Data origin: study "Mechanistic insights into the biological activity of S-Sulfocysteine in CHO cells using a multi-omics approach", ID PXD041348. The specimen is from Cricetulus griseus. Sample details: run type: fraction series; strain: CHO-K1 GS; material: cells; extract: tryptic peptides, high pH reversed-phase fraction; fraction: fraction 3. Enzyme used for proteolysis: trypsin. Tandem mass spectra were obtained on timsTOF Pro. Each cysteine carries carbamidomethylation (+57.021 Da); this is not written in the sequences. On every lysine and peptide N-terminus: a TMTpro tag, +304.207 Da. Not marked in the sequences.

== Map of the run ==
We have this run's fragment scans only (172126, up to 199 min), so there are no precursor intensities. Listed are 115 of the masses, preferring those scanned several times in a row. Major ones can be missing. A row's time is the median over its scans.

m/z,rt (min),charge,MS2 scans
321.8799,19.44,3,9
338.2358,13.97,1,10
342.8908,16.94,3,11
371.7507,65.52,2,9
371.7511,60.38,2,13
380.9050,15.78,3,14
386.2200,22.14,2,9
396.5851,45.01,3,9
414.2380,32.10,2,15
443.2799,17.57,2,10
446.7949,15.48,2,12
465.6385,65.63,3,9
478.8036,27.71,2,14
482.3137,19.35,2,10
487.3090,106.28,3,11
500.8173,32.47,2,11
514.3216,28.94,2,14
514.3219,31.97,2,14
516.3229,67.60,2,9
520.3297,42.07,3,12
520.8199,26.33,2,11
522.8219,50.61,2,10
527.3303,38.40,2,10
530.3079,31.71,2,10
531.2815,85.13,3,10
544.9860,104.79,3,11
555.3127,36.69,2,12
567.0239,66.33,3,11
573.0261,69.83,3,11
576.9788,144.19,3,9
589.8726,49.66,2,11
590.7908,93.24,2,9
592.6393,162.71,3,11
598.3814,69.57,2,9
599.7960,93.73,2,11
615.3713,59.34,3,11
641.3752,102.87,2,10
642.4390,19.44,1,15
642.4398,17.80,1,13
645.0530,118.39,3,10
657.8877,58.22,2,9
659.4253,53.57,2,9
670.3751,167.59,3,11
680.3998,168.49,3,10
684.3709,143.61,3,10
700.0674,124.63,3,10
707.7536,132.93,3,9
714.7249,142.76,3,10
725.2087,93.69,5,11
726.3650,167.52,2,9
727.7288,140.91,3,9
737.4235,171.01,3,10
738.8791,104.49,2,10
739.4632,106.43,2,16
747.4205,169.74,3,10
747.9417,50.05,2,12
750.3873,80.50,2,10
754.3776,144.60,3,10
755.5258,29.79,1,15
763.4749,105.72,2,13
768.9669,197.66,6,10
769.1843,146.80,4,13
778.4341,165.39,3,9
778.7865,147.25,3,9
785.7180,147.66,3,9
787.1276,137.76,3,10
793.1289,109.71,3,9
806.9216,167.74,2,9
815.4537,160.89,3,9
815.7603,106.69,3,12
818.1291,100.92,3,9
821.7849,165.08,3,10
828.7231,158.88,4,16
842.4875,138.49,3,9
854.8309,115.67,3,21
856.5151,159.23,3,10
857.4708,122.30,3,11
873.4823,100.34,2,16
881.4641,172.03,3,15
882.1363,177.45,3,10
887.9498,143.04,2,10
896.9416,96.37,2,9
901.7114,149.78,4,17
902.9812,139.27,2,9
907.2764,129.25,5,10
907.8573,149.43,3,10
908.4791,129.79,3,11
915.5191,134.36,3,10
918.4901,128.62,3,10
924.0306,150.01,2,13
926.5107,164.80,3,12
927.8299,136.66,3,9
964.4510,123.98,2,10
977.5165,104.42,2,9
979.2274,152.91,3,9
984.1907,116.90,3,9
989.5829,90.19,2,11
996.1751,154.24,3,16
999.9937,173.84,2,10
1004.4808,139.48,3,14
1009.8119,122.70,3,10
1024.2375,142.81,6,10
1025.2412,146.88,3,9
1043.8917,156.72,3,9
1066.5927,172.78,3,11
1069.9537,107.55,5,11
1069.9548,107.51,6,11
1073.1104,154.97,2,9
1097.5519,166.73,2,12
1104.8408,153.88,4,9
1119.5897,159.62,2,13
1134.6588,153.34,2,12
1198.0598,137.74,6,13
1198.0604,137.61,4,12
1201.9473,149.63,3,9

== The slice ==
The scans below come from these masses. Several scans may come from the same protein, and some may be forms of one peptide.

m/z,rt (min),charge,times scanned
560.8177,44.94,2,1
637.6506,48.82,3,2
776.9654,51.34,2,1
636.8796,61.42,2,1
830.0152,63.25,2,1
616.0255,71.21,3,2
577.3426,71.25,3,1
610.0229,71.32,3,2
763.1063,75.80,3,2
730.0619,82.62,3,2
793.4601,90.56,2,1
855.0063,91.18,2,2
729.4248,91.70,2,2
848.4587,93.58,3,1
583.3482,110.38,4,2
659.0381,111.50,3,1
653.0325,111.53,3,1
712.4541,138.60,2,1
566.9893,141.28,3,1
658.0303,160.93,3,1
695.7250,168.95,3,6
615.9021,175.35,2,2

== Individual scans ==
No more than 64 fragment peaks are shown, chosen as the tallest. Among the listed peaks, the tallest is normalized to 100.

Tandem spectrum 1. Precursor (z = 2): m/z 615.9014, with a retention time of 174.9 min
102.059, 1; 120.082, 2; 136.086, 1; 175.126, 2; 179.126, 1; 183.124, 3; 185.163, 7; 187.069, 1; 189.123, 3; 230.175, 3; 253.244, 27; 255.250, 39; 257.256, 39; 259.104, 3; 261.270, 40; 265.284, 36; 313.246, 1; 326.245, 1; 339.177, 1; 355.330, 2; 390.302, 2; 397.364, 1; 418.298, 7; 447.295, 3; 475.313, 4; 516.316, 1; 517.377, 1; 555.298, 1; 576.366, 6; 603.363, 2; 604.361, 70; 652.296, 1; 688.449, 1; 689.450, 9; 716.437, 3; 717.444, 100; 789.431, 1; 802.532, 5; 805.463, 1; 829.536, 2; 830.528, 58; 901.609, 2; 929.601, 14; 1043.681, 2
Assignment: unassigned

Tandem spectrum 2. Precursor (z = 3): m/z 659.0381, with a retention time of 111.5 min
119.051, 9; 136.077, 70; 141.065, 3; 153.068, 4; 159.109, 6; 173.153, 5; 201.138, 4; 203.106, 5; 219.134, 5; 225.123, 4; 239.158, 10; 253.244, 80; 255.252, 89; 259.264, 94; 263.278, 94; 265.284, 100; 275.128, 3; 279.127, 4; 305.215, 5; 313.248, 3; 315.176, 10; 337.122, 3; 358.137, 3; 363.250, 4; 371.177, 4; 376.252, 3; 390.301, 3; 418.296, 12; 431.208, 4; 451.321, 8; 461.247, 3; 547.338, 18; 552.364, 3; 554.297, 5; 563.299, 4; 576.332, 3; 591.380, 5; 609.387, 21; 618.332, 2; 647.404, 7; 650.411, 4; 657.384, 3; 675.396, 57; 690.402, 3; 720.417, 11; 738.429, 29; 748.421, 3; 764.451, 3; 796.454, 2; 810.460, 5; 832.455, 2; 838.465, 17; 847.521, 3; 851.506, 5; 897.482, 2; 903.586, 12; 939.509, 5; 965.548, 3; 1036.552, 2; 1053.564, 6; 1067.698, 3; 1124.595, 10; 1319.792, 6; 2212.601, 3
Assignment: LEQYTNAIEGTK (prob. 0.99)
Protein: Non-muscle caldesmon (I79_016939, G3I0Q0)
Interpreted peaks:
imm Y	136.08
intact tag	305.22
a1	390.30
b1	418.30
y1	451.32
b2	547.34
y2	552.36
y3-H2O	591.38
y3	609.39
a3	647.40
b3-H2O	657.38
b3	675.40
y4-H2O	720.42
y4	738.43
a4	810.46
b4	838.47
y5	851.51
b5	939.51
b6	1053.56
b7	1124.60

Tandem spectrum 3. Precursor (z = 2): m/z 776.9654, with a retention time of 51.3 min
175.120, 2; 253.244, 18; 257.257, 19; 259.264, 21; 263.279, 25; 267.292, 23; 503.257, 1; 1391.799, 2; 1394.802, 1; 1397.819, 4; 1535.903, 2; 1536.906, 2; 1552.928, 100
Assignment: KLAEQAER (prob. 0.80)
Protein: 14-3-3 protein epsilon (LOC100753603, A0A8C2LRM9), if the peptide is right
Interpreted peaks:
y1	175.12
y4	503.26
prec	1552.93

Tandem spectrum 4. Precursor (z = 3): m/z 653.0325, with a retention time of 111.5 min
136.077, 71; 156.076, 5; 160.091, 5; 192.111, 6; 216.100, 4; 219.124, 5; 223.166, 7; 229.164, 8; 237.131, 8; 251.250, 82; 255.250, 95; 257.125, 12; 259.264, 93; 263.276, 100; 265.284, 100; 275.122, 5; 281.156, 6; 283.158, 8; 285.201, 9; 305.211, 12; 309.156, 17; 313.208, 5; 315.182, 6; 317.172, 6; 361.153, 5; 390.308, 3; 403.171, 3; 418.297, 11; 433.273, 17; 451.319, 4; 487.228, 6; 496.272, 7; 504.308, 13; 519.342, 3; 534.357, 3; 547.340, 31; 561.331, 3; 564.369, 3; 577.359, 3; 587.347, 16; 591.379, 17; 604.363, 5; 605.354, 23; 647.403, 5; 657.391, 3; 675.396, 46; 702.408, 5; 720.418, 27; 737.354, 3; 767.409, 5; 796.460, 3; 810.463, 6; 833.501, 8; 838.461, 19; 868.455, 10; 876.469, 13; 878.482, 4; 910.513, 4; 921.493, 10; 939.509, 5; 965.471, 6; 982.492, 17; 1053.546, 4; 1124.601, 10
Against scan 2, this peptide measures about 18.02 Da lighter. The peaks in common include that scan's b1, b2, b3, b4, b5, b6, b7 and y1. Moved by the same mass: that scan's y2 to 534.36, y3 to 591.38, y4 to 720.42, y5 to 833.50.
Assignment: LEQYTNAIEGT(-h2o)K (prob. 0.90)
Protein: Non-muscle caldesmon (I79_016939, G3I0Q0)
Interpreted peaks:
imm Y	136.08
intact tag	305.21
a1	390.31
b1	418.30
y1	451.32
a2	519.34
y2	534.36
b2	547.34
y3	591.38
a3	647.40
b3-H2O	657.39
b3	675.40
y4-H2O	702.41
y4	720.42
a4	810.46
y5	833.50
b4	838.46
b5-H2O	921.49
b5	939.51
b6	1053.55
b7	1124.60

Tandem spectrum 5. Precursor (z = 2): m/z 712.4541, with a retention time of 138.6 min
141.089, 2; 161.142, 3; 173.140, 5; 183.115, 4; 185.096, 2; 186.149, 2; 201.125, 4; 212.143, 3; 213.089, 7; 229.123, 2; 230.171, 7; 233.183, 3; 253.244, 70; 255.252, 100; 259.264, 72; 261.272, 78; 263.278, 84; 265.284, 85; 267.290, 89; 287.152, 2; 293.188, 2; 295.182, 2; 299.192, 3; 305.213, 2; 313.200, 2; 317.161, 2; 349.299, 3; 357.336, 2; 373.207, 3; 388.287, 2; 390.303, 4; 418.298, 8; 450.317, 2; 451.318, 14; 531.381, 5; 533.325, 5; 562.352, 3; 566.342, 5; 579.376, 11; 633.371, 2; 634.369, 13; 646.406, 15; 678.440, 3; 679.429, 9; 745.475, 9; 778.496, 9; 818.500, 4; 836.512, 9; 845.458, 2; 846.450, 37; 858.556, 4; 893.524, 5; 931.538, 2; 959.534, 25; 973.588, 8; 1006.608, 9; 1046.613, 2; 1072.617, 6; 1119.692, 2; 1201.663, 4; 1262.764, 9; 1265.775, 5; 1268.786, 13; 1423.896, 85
Assignment: ILDVLDK (prob. 0.85)
Protein: 14-3-3 protein epsilon (LOC100753603, A0A8C2LRM9)
Interpreted peaks:
intact tag	305.21
a1	390.30
b1	418.30
y1	451.32
b2	531.38
y2	566.34
b3	646.41
y3	679.43
b4	745.48
y4	778.50
b5	858.56
y5	893.52
b6	973.59
y6	1006.61
prec	1423.90

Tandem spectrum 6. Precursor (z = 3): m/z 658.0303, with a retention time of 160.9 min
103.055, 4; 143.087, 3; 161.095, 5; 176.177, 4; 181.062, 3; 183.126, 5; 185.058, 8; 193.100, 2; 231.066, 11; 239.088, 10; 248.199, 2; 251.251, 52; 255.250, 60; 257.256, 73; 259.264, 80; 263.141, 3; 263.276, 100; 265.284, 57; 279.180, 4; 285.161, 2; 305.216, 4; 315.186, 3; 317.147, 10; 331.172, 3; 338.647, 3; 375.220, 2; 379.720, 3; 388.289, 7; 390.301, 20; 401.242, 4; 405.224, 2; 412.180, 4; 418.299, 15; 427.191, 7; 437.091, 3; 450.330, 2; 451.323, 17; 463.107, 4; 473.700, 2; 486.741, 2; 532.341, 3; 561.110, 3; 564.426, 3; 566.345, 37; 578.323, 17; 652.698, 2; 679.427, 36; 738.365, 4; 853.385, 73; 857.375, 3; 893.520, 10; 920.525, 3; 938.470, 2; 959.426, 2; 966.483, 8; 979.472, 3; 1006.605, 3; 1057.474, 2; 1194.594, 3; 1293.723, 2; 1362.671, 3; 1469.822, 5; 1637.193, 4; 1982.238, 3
Compared with scan 5, the neutral mass is about 548.18 Da heavier. The peaks in common include that scan's b1, y1, y2, y3, y5 and y6. Shifted by that mass: that scan's b3 to 1194.59 (b7 here).
Assignment: ICCDILDVLDK (prob. 0.99)
Protein: 14-3-3 protein epsilon (LOC100753603, A0A8C2LRM9)
Interpreted peaks:
intact tag	305.22
a1	390.30
b1	418.30
y1	451.32
y2	566.35
b2	578.32
y3	679.43
b3	738.37
b4	853.39
y5	893.52
a5	938.47
b5	966.48
y6	1006.61
b7	1194.59

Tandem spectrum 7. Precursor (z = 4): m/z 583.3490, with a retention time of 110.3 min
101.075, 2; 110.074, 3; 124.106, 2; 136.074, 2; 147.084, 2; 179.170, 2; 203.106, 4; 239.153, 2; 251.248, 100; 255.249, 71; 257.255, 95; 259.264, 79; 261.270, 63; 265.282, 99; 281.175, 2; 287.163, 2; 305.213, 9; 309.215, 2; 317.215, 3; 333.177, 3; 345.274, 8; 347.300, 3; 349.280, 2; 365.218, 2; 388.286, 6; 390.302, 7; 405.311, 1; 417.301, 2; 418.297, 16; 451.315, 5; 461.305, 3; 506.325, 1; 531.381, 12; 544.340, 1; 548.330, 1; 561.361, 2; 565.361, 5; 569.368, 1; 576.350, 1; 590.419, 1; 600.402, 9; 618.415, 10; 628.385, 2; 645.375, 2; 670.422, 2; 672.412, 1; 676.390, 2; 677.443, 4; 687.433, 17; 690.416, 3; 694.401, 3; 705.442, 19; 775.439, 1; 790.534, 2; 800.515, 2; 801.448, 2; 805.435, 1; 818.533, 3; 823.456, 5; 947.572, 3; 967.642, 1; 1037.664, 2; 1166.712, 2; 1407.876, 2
Assignment: IISSIEQKEENK (prob. 0.99)
Protein: 14-3-3 protein epsilon (LOC100753603, A0A8C2LRM9)
Interpreted peaks:
intact tag	305.21
a1	390.30
b1	418.30
y1	451.32
b2	531.38
y2-NH3	548.33
y2	565.36
a3	590.42
b3-H2O	600.40
b3	618.42
y5 2+	628.39
y3-H2O	676.39
b4-H2O	687.43
y3	694.40
b4	705.44
a5	790.53
b5-H2O	800.52
y4-H2O	805.44
b5	818.53
y4	823.46
b6	947.57

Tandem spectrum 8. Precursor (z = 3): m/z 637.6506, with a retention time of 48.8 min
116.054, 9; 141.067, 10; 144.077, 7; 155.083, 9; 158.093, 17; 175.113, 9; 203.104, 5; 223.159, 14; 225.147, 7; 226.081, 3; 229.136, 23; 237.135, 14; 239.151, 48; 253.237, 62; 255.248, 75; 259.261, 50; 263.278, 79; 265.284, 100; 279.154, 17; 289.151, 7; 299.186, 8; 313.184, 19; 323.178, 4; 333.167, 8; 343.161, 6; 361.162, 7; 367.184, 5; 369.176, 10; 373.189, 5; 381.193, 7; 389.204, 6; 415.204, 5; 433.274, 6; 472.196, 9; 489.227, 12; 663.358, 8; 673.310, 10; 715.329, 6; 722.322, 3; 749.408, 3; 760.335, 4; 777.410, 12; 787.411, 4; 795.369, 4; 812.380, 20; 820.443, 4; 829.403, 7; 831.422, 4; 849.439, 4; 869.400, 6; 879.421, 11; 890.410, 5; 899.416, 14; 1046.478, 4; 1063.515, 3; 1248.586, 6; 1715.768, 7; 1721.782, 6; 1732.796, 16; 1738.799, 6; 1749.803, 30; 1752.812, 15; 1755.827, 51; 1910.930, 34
Assignment: QTENAFSPSRPGCR (prob. 0.90)
Protein: Non-muscle caldesmon (I79_016939, G3I0Q0)
Interpreted peaks:
y1-NH3	158.09
y7 2+	415.20
b1	433.27
y4-NH3	472.20
y4	489.23
b3	663.36
y6-NH3	715.33
a4	749.41
b4	777.41
y7-NH3	812.38
y7	829.40
b5-NH3	831.42
y8-NH3	899.42
y9-NH3	1046.48
y9	1063.52
y11	1248.59

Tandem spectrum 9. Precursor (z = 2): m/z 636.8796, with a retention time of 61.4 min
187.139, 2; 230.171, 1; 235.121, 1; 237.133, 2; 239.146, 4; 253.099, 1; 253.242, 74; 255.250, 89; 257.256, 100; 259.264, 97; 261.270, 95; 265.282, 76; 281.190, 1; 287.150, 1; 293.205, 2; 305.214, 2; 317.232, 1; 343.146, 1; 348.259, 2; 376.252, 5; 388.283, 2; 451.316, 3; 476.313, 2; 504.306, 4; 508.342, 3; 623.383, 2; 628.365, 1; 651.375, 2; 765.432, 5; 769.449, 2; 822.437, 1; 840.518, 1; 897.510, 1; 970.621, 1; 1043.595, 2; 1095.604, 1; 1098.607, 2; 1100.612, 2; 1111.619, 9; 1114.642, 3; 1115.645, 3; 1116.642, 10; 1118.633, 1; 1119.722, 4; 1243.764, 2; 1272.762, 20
Assignment: AGAFNGK (prob. 0.60)
Protein: cAMP-dependent protein kinase type II-beta regulatory subunit isoform X2 (Prkar2b, A0A9J7GYI5), if the peptide is right
Interpreted peaks:
intact tag	305.21
a1	348.26
b1	376.25
y1	451.32
a3	476.31
b3	504.31
y2	508.34
a4	623.38
prec-NH3 2+	628.37
b4	651.38
b5	765.43
y4	769.45
b6	822.44
y6	897.51

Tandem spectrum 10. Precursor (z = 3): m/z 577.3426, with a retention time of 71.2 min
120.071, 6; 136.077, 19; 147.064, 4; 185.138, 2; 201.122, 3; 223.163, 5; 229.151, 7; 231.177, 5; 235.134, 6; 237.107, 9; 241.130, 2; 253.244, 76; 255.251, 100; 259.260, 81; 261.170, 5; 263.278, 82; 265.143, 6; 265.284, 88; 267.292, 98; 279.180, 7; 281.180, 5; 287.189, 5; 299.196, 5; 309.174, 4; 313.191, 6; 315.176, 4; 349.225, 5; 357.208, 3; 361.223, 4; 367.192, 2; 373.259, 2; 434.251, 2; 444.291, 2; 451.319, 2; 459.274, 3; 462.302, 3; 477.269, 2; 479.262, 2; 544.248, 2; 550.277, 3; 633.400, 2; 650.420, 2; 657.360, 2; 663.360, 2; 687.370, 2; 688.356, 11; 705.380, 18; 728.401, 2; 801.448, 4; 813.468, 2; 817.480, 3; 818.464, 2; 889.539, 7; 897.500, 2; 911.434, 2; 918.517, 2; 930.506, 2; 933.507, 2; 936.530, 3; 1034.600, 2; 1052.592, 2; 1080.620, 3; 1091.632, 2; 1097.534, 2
Assignment: REDLVYQAK (prob. 0.45)
Protein: 14-3-3 protein epsilon (LOC100753603, A0A8C2LRM9), if the peptide is right
Interpreted peaks:
imm Y	136.08
y1	451.32
b5 2+	459.27
y3-NH3	633.40
y3	650.42
b3-H2O	687.37
b3-NH3	688.36
b3	705.38
b4-NH3	801.45
y4	813.47
b4	818.46
b6	1080.62

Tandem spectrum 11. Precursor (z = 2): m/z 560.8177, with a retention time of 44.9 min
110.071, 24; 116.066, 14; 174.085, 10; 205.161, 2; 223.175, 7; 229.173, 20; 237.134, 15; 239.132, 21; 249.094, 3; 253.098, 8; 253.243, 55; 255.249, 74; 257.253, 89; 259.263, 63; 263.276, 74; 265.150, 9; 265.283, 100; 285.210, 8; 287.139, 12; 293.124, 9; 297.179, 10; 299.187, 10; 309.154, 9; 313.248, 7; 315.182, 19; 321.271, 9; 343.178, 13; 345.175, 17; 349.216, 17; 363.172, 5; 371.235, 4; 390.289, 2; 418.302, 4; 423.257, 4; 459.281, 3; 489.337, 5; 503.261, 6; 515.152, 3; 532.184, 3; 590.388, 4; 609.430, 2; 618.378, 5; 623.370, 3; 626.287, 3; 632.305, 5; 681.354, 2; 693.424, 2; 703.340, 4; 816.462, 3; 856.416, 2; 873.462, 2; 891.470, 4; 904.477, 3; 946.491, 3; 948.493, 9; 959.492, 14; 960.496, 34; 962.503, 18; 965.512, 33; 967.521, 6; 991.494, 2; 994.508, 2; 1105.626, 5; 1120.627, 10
Assignment: LAEQAER (prob. 0.80)
Protein: 14-3-3 protein epsilon (LOC100753603, A0A8C2LRM9), if the peptide is right
Interpreted peaks:
y2-NH3	287.14
b1	418.30
b2	489.34
y4	503.26
a3	590.39
b3	618.38
y5	632.31
y6	703.34

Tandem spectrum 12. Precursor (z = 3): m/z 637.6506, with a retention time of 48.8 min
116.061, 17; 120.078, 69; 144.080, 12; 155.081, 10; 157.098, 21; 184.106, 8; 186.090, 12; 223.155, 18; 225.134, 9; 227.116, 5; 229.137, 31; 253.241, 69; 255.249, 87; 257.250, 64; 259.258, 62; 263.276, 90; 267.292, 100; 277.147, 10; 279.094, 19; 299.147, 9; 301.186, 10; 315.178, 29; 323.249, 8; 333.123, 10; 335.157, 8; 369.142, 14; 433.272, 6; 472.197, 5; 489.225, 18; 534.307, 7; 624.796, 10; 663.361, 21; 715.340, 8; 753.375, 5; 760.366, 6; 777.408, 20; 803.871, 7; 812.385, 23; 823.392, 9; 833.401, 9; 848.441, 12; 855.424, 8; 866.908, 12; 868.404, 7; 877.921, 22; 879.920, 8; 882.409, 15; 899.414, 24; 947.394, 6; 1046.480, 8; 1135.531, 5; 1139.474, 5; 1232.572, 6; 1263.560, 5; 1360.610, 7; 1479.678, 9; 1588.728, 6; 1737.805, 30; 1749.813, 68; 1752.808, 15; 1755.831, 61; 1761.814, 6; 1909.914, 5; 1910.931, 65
The same precursor as scan 8 and at about the same time. Recurring here: scan 8's b1, b3, b4 and y4.
Assignment: QTENAFSPSRPGCR (prob. 0.90)
Protein: Non-muscle caldesmon (I79_016939, G3I0Q0)
Interpreted peaks:
b1	433.27
y4-NH3	472.20
y4	489.23
y11 2+	624.80
b3	663.36
b4	777.41
y7-NH3	812.39
b5	848.44
y8-NH3	899.41
y9-NH3	1046.48
y12-NH3	1360.61
prec	1910.93

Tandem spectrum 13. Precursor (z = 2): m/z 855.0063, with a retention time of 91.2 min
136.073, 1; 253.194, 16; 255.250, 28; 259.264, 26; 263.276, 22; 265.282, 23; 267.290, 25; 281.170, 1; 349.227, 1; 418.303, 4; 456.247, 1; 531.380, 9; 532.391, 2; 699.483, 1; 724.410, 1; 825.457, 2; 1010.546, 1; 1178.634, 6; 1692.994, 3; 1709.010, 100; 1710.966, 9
Assignment: LIPAANTGESK (prob. 0.90)
Protein: 14-3-3 protein epsilon (LOC100753603, A0A8C2LRM9)
Interpreted peaks:
b1	418.30
b2	531.38
b4	699.48
y4	724.41
y5	825.46
y7	1010.55
y9	1178.63
prec	1709.01

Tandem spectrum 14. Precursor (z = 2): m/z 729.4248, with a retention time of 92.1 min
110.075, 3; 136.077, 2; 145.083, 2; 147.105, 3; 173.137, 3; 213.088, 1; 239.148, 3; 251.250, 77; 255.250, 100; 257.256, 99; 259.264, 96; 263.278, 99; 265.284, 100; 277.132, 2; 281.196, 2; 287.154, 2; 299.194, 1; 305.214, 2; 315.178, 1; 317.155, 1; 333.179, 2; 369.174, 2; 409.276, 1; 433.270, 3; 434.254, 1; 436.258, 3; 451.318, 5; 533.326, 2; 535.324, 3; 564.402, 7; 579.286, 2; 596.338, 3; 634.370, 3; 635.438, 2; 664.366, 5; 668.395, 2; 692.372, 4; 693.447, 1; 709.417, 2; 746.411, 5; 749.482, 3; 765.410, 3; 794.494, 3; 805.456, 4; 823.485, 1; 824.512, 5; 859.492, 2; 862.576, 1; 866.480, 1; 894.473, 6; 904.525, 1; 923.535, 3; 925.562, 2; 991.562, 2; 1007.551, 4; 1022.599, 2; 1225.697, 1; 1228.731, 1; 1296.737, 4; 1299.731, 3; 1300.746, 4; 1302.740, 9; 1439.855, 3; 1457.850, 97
Assignment: MVETELK (prob. 0.85)
Protein: 14-3-3 protein epsilon (LOC100753603, A0A8C2LRM9)
Interpreted peaks:
intact tag	305.21
b1	436.26
y1	451.32
b2	535.32
y2	564.40
b3	664.37
y3	693.45
b4	765.41
y4	794.49
b5	894.47
y5	923.54
b6	1007.55
y6	1022.60
prec	1457.85

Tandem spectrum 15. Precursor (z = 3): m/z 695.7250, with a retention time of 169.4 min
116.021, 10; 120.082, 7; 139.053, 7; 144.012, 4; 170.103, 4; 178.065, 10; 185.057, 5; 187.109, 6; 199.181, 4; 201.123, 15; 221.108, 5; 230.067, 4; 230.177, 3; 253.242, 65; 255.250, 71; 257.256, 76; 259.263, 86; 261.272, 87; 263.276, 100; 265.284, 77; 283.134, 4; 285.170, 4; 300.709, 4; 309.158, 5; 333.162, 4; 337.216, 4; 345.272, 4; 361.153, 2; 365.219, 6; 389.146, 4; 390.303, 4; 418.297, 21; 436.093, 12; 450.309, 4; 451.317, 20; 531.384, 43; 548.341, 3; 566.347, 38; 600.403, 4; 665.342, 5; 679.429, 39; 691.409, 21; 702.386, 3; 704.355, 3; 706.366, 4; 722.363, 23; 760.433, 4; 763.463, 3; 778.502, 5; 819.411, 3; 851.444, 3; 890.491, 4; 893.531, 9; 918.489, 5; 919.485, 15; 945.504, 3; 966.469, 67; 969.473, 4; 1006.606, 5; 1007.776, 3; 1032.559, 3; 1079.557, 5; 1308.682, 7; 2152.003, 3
Against scan 6, the neutral mass is about 113.08 Da heavier. Recurring here: scan 6's b1, y1, y2, y3, y5 and y6. Shifted by that mass: scan 6's b2 to 691.41 (b3 here), b3 to 851.44 (b4 here), b4 to 966.47 (b5 here), b5 to 1079.56 (b6 here).
Assignment: LICCDILDVLDK (prob. 0.99)
Protein: 14-3-3 protein epsilon (LOC100753603, A0A8C2LRM9)
Interpreted peaks:
int CDI	389.15
a1	390.30
b1	418.30
int CCD	436.09
y1	451.32
b2	531.38
y2-H2O	548.34
y2	566.35
y3	679.43
b3	691.41
y4	778.50
b4	851.44
y5	893.53
b5	966.47
y6	1006.61
b6	1079.56

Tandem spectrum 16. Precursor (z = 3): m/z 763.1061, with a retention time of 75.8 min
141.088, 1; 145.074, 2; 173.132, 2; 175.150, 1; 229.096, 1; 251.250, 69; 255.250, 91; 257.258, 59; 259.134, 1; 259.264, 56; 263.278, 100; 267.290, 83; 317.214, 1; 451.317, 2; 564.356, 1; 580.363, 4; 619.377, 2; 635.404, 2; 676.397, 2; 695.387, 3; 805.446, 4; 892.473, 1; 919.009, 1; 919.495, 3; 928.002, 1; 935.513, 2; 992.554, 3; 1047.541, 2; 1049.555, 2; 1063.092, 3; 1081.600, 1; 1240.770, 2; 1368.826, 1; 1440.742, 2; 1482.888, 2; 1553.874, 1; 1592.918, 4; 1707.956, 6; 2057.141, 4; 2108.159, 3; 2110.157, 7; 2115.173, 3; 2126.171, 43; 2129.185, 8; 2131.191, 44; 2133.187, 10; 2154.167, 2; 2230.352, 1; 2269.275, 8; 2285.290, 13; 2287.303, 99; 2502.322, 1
Assignment: GGSLGENQIKDEK (prob. 0.90)
Protein: Non-muscle caldesmon (I79_016939, G3I0Q0)
Interpreted peaks:
y1	451.32
y4 2+	564.36
y2	580.36
b4	619.38
b5	676.40
y3	695.39
b6	805.45
b12 2+	919.01
b7	919.50
b8	1047.54
y5	1240.77
y6	1368.83
y7	1482.89
b10	1592.92
b11	1707.96
prec	2287.30

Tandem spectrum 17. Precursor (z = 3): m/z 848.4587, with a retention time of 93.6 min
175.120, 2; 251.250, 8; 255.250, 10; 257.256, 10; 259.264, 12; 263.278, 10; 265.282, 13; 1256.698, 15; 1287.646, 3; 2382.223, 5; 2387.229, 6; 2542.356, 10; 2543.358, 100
Assignment: QKEFDPTVTDASLSGPSR (prob. 0.60)
Protein: Non-muscle caldesmon (I79_016939, G3I0Q0), if the peptide is right
Interpreted peaks:
y1	175.12
b5	1256.70
y13	1287.65
prec	2543.36

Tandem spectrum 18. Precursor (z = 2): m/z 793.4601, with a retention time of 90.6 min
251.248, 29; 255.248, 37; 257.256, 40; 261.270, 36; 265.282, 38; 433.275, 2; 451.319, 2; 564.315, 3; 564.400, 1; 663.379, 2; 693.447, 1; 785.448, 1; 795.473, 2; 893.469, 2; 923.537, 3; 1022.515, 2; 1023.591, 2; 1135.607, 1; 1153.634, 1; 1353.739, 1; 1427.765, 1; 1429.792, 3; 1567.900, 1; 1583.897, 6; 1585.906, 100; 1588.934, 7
Against scan 14, this peptide measures about 128.07 Da heavier. Recurring here: scan 14's y1, y2, y3 and y5. Moved by the same mass: scan 14's b1 to 564.32 (b2 here), b2 to 663.38 (b3 here), b4 to 893.47 (b5 here), b6 to 1135.61 (b7 here).
Assignment: QMVETELK (prob. 0.90)
Protein: 14-3-3 protein epsilon (LOC100753603, A0A8C2LRM9)
Interpreted peaks:
b1	433.28
y1	451.32
b2	564.32
y2	564.40
b3	663.38
y3	693.45
b5	893.47
y5	923.54
b6	1022.52
b7	1135.61
y7	1153.63
prec	1585.91

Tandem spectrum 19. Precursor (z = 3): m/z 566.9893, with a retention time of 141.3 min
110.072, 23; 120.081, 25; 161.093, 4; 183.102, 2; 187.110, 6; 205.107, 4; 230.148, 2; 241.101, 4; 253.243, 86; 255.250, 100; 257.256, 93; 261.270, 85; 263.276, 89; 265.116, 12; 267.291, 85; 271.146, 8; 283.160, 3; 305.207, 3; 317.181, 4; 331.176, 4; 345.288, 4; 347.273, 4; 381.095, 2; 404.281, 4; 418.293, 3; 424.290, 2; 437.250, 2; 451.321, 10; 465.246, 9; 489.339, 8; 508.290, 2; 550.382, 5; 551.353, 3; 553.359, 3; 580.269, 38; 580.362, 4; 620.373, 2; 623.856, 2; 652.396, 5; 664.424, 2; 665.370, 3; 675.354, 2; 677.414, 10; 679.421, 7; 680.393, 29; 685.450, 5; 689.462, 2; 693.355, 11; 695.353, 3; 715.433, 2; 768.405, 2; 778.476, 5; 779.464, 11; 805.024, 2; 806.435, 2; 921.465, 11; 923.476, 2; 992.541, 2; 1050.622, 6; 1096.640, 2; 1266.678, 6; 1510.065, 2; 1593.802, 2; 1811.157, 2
Against scan 6, this peptide measures about 273.12 Da lighter. The peaks in common include that scan's y1 and y3. Moved by the same mass: scan 6's b3 to 465.25 (b1 here), b4 to 580.27 (b2 here), b5 to 693.36 (b3 here), b7 to 921.47 (b5 here).
Assignment: CDILDVLDK (prob. 0.80)
Protein: 14-3-3 protein epsilon (LOC100753603, A0A8C2LRM9), if the peptide is right
Interpreted peaks:
a1	437.25
y1	451.32
b1	465.25
y7-H2O 2+	551.35
b2	580.27
a3	665.37
b3-H2O	675.35
y3	679.42
b3	693.36
b4	806.44
b5	921.47

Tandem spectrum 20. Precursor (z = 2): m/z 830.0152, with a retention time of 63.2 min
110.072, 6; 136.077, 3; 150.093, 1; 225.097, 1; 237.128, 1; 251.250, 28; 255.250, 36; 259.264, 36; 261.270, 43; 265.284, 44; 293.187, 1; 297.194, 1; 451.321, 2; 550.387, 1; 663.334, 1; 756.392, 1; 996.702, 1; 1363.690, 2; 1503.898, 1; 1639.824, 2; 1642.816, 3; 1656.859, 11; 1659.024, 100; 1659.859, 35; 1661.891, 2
Assignment: GGEDKLK (prob. 0.85)
Protein: 14-3-3 protein epsilon (LOC100753603, A0A8C2LRM9)
Interpreted peaks:
y1	451.32
b4	663.33
y3	996.70
prec	1659.02

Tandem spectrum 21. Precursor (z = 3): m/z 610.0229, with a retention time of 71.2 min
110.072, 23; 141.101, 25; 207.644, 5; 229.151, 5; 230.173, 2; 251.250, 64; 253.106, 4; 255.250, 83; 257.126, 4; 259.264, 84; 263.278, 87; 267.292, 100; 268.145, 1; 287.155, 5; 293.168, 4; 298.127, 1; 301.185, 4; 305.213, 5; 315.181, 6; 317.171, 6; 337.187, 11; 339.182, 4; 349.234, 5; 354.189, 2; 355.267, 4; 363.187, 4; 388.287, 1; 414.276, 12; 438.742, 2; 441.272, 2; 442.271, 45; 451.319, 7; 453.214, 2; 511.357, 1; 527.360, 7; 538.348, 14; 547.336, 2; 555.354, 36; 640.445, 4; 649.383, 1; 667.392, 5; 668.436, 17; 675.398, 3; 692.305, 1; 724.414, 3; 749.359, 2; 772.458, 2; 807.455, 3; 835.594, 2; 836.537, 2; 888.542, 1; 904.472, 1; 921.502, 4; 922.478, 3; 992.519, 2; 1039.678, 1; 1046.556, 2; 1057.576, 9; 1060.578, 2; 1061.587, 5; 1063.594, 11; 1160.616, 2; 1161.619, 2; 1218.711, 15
Assignment: HLIPAANT(-h2o)GESK (prob. 0.90)
Protein: 14-3-3 protein epsilon (LOC100753603, A0A8C2LRM9)
Interpreted peaks:
imm H	110.07
intact tag	305.21
a1	414.28
b1	442.27
y1	451.32
a2	527.36
y2	538.35
b2	555.35
a3	640.45
y3-H2O	649.38
y3	667.39
b3	668.44
y4	724.41
y5	807.46
b5	836.54
y6-NH3	904.47
y6	921.50
y7	992.52
y8-NH3	1046.56
y9	1160.62
y9 13C	1161.62

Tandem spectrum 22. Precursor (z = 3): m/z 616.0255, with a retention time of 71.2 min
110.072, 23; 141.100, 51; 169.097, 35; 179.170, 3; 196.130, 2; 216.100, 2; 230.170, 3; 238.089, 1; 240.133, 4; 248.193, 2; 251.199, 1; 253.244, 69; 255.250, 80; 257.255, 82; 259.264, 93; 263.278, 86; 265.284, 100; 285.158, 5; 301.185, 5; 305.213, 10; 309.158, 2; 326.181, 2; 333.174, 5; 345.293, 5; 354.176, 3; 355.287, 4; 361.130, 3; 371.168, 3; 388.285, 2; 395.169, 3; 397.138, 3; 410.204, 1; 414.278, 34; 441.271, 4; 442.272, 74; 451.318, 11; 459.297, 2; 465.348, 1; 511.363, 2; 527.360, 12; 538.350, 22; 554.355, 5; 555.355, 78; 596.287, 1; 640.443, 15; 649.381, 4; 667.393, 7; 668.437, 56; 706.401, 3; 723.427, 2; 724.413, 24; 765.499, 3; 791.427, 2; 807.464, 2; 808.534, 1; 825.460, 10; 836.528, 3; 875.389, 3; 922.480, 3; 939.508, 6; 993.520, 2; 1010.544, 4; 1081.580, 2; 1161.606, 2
Relative to scan 21, this peptide measures about 18.01 Da heavier. Recurring here: scan 21's b1, b2, b3, b5, y1, y2, y3 and y4. Moved by the same mass: that scan's y5 to 825.46, y6 to 939.51, y7 to 1010.54.
Assignment: HLIPAANTGESK (prob. 0.99)
Protein: 14-3-3 protein epsilon (LOC100753603, A0A8C2LRM9)
Interpreted peaks:
imm H	110.07
int PAA	240.13
intact tag	305.21
int PAAN	354.18
a1	414.28
b1	442.27
y1	451.32
a2	527.36
y2	538.35
b2	555.36
a3	640.44
y3-H2O	649.38
y3	667.39
b3	668.44
y4-H2O	706.40
y4	724.41
a5	808.53
y5	825.46
b5	836.53
y6-NH3	922.48
y6	939.51
y7-NH3	993.52
y7	1010.54
y8	1081.58
y9-NH3	1161.61

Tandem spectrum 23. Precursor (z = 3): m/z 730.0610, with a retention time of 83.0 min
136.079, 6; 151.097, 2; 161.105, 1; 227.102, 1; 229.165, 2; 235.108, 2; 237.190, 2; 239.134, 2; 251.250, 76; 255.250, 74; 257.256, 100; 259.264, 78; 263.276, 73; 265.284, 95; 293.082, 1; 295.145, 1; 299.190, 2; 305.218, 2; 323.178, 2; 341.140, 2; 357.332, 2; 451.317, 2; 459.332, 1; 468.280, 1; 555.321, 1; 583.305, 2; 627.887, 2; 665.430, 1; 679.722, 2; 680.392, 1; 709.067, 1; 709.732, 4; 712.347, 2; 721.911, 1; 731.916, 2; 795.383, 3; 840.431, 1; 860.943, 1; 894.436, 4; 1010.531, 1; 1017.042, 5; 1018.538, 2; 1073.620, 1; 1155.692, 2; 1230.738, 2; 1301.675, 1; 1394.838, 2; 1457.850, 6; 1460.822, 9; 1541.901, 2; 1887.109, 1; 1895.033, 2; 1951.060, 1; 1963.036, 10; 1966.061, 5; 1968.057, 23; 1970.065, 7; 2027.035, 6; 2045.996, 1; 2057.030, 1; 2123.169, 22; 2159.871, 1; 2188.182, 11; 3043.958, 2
Assignment: YDEM(ox)VESMKK (prob. 0.85)
Protein: 14-3-3 protein epsilon (LOC100753603, A0A8C2LRM9)
Interpreted peaks:
y1	451.32
b1	468.28
b2	583.31
b3	712.35
b4-CH4SO	795.38
y5	1230.74
prec	2188.18

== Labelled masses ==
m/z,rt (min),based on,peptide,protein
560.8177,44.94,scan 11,LAEQAER (uncertain),"14-3-3 protein epsilon (A0A8C2LRM9), if the peptide is right"
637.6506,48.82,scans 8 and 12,QTENAFSPSRPGCR,Non-muscle caldesmon (G3I0Q0)
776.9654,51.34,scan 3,KLAEQAER (uncertain),"14-3-3 protein epsilon (A0A8C2LRM9), if the peptide is right"
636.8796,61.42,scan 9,AGAFNGK (uncertain),"Prkar2b, if the peptide is right"
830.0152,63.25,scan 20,GGEDKLK,14-3-3 protein epsilon (A0A8C2LRM9)
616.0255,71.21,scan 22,HLIPAANTGESK,14-3-3 protein epsilon (A0A8C2LRM9)
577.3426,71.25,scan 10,REDLVYQAK (only a guess),"14-3-3 protein epsilon (A0A8C2LRM9), if the peptide is right"
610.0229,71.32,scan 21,HLIPAANT(-h2o)GESK,14-3-3 protein epsilon (A0A8C2LRM9)
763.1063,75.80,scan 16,GGSLGENQIKDEK,Non-muscle caldesmon (G3I0Q0)
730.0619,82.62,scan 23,YDEM(ox)VESMKK,14-3-3 protein epsilon (A0A8C2LRM9)
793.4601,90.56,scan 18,QMVETELK,14-3-3 protein epsilon (A0A8C2LRM9)
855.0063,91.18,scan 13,LIPAANTGESK,14-3-3 protein epsilon (A0A8C2LRM9)
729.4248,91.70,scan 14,MVETELK,14-3-3 protein epsilon (A0A8C2LRM9)
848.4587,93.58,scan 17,QKEFDPTVTDASLSGPSR (uncertain),"Non-muscle caldesmon (G3I0Q0), if the peptide is right"
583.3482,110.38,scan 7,IISSIEQKEENK,14-3-3 protein epsilon (A0A8C2LRM9)
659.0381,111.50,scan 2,LEQYTNAIEGTK,Non-muscle caldesmon (G3I0Q0)
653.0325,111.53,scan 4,LEQYTNAIEGT(-h2o)K,Non-muscle caldesmon (G3I0Q0)
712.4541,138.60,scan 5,ILDVLDK,14-3-3 protein epsilon (A0A8C2LRM9)
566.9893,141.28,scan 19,CDILDVLDK (uncertain),"14-3-3 protein epsilon (A0A8C2LRM9), if the peptide is right"
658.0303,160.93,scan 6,ICCDILDVLDK,14-3-3 protein epsilon (A0A8C2LRM9)
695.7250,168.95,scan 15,LICCDILDVLDK,14-3-3 protein epsilon (A0A8C2LRM9)
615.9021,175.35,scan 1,unassigned,-

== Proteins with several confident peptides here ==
- Scans 2, 4, 8, 12 and 16: 3 peptides of Non-muscle caldesmon (I79_016939, G3I0Q0). These scans cover residues 198-210, 248-261 and 422-433 of its 536 residues. Scan 17 may belong here too.
- Scans 5, 6, 7, 13, 14, 15, 18, 20, 21, 22 and 23: 10 peptides of 14-3-3 protein epsilon (LOC100753603, A0A8C2LRM9). These scans cover residues 20-29, 62-80 and 87-118 of its 255 residues. Scans 3, 10, 11 and 19 may belong here too.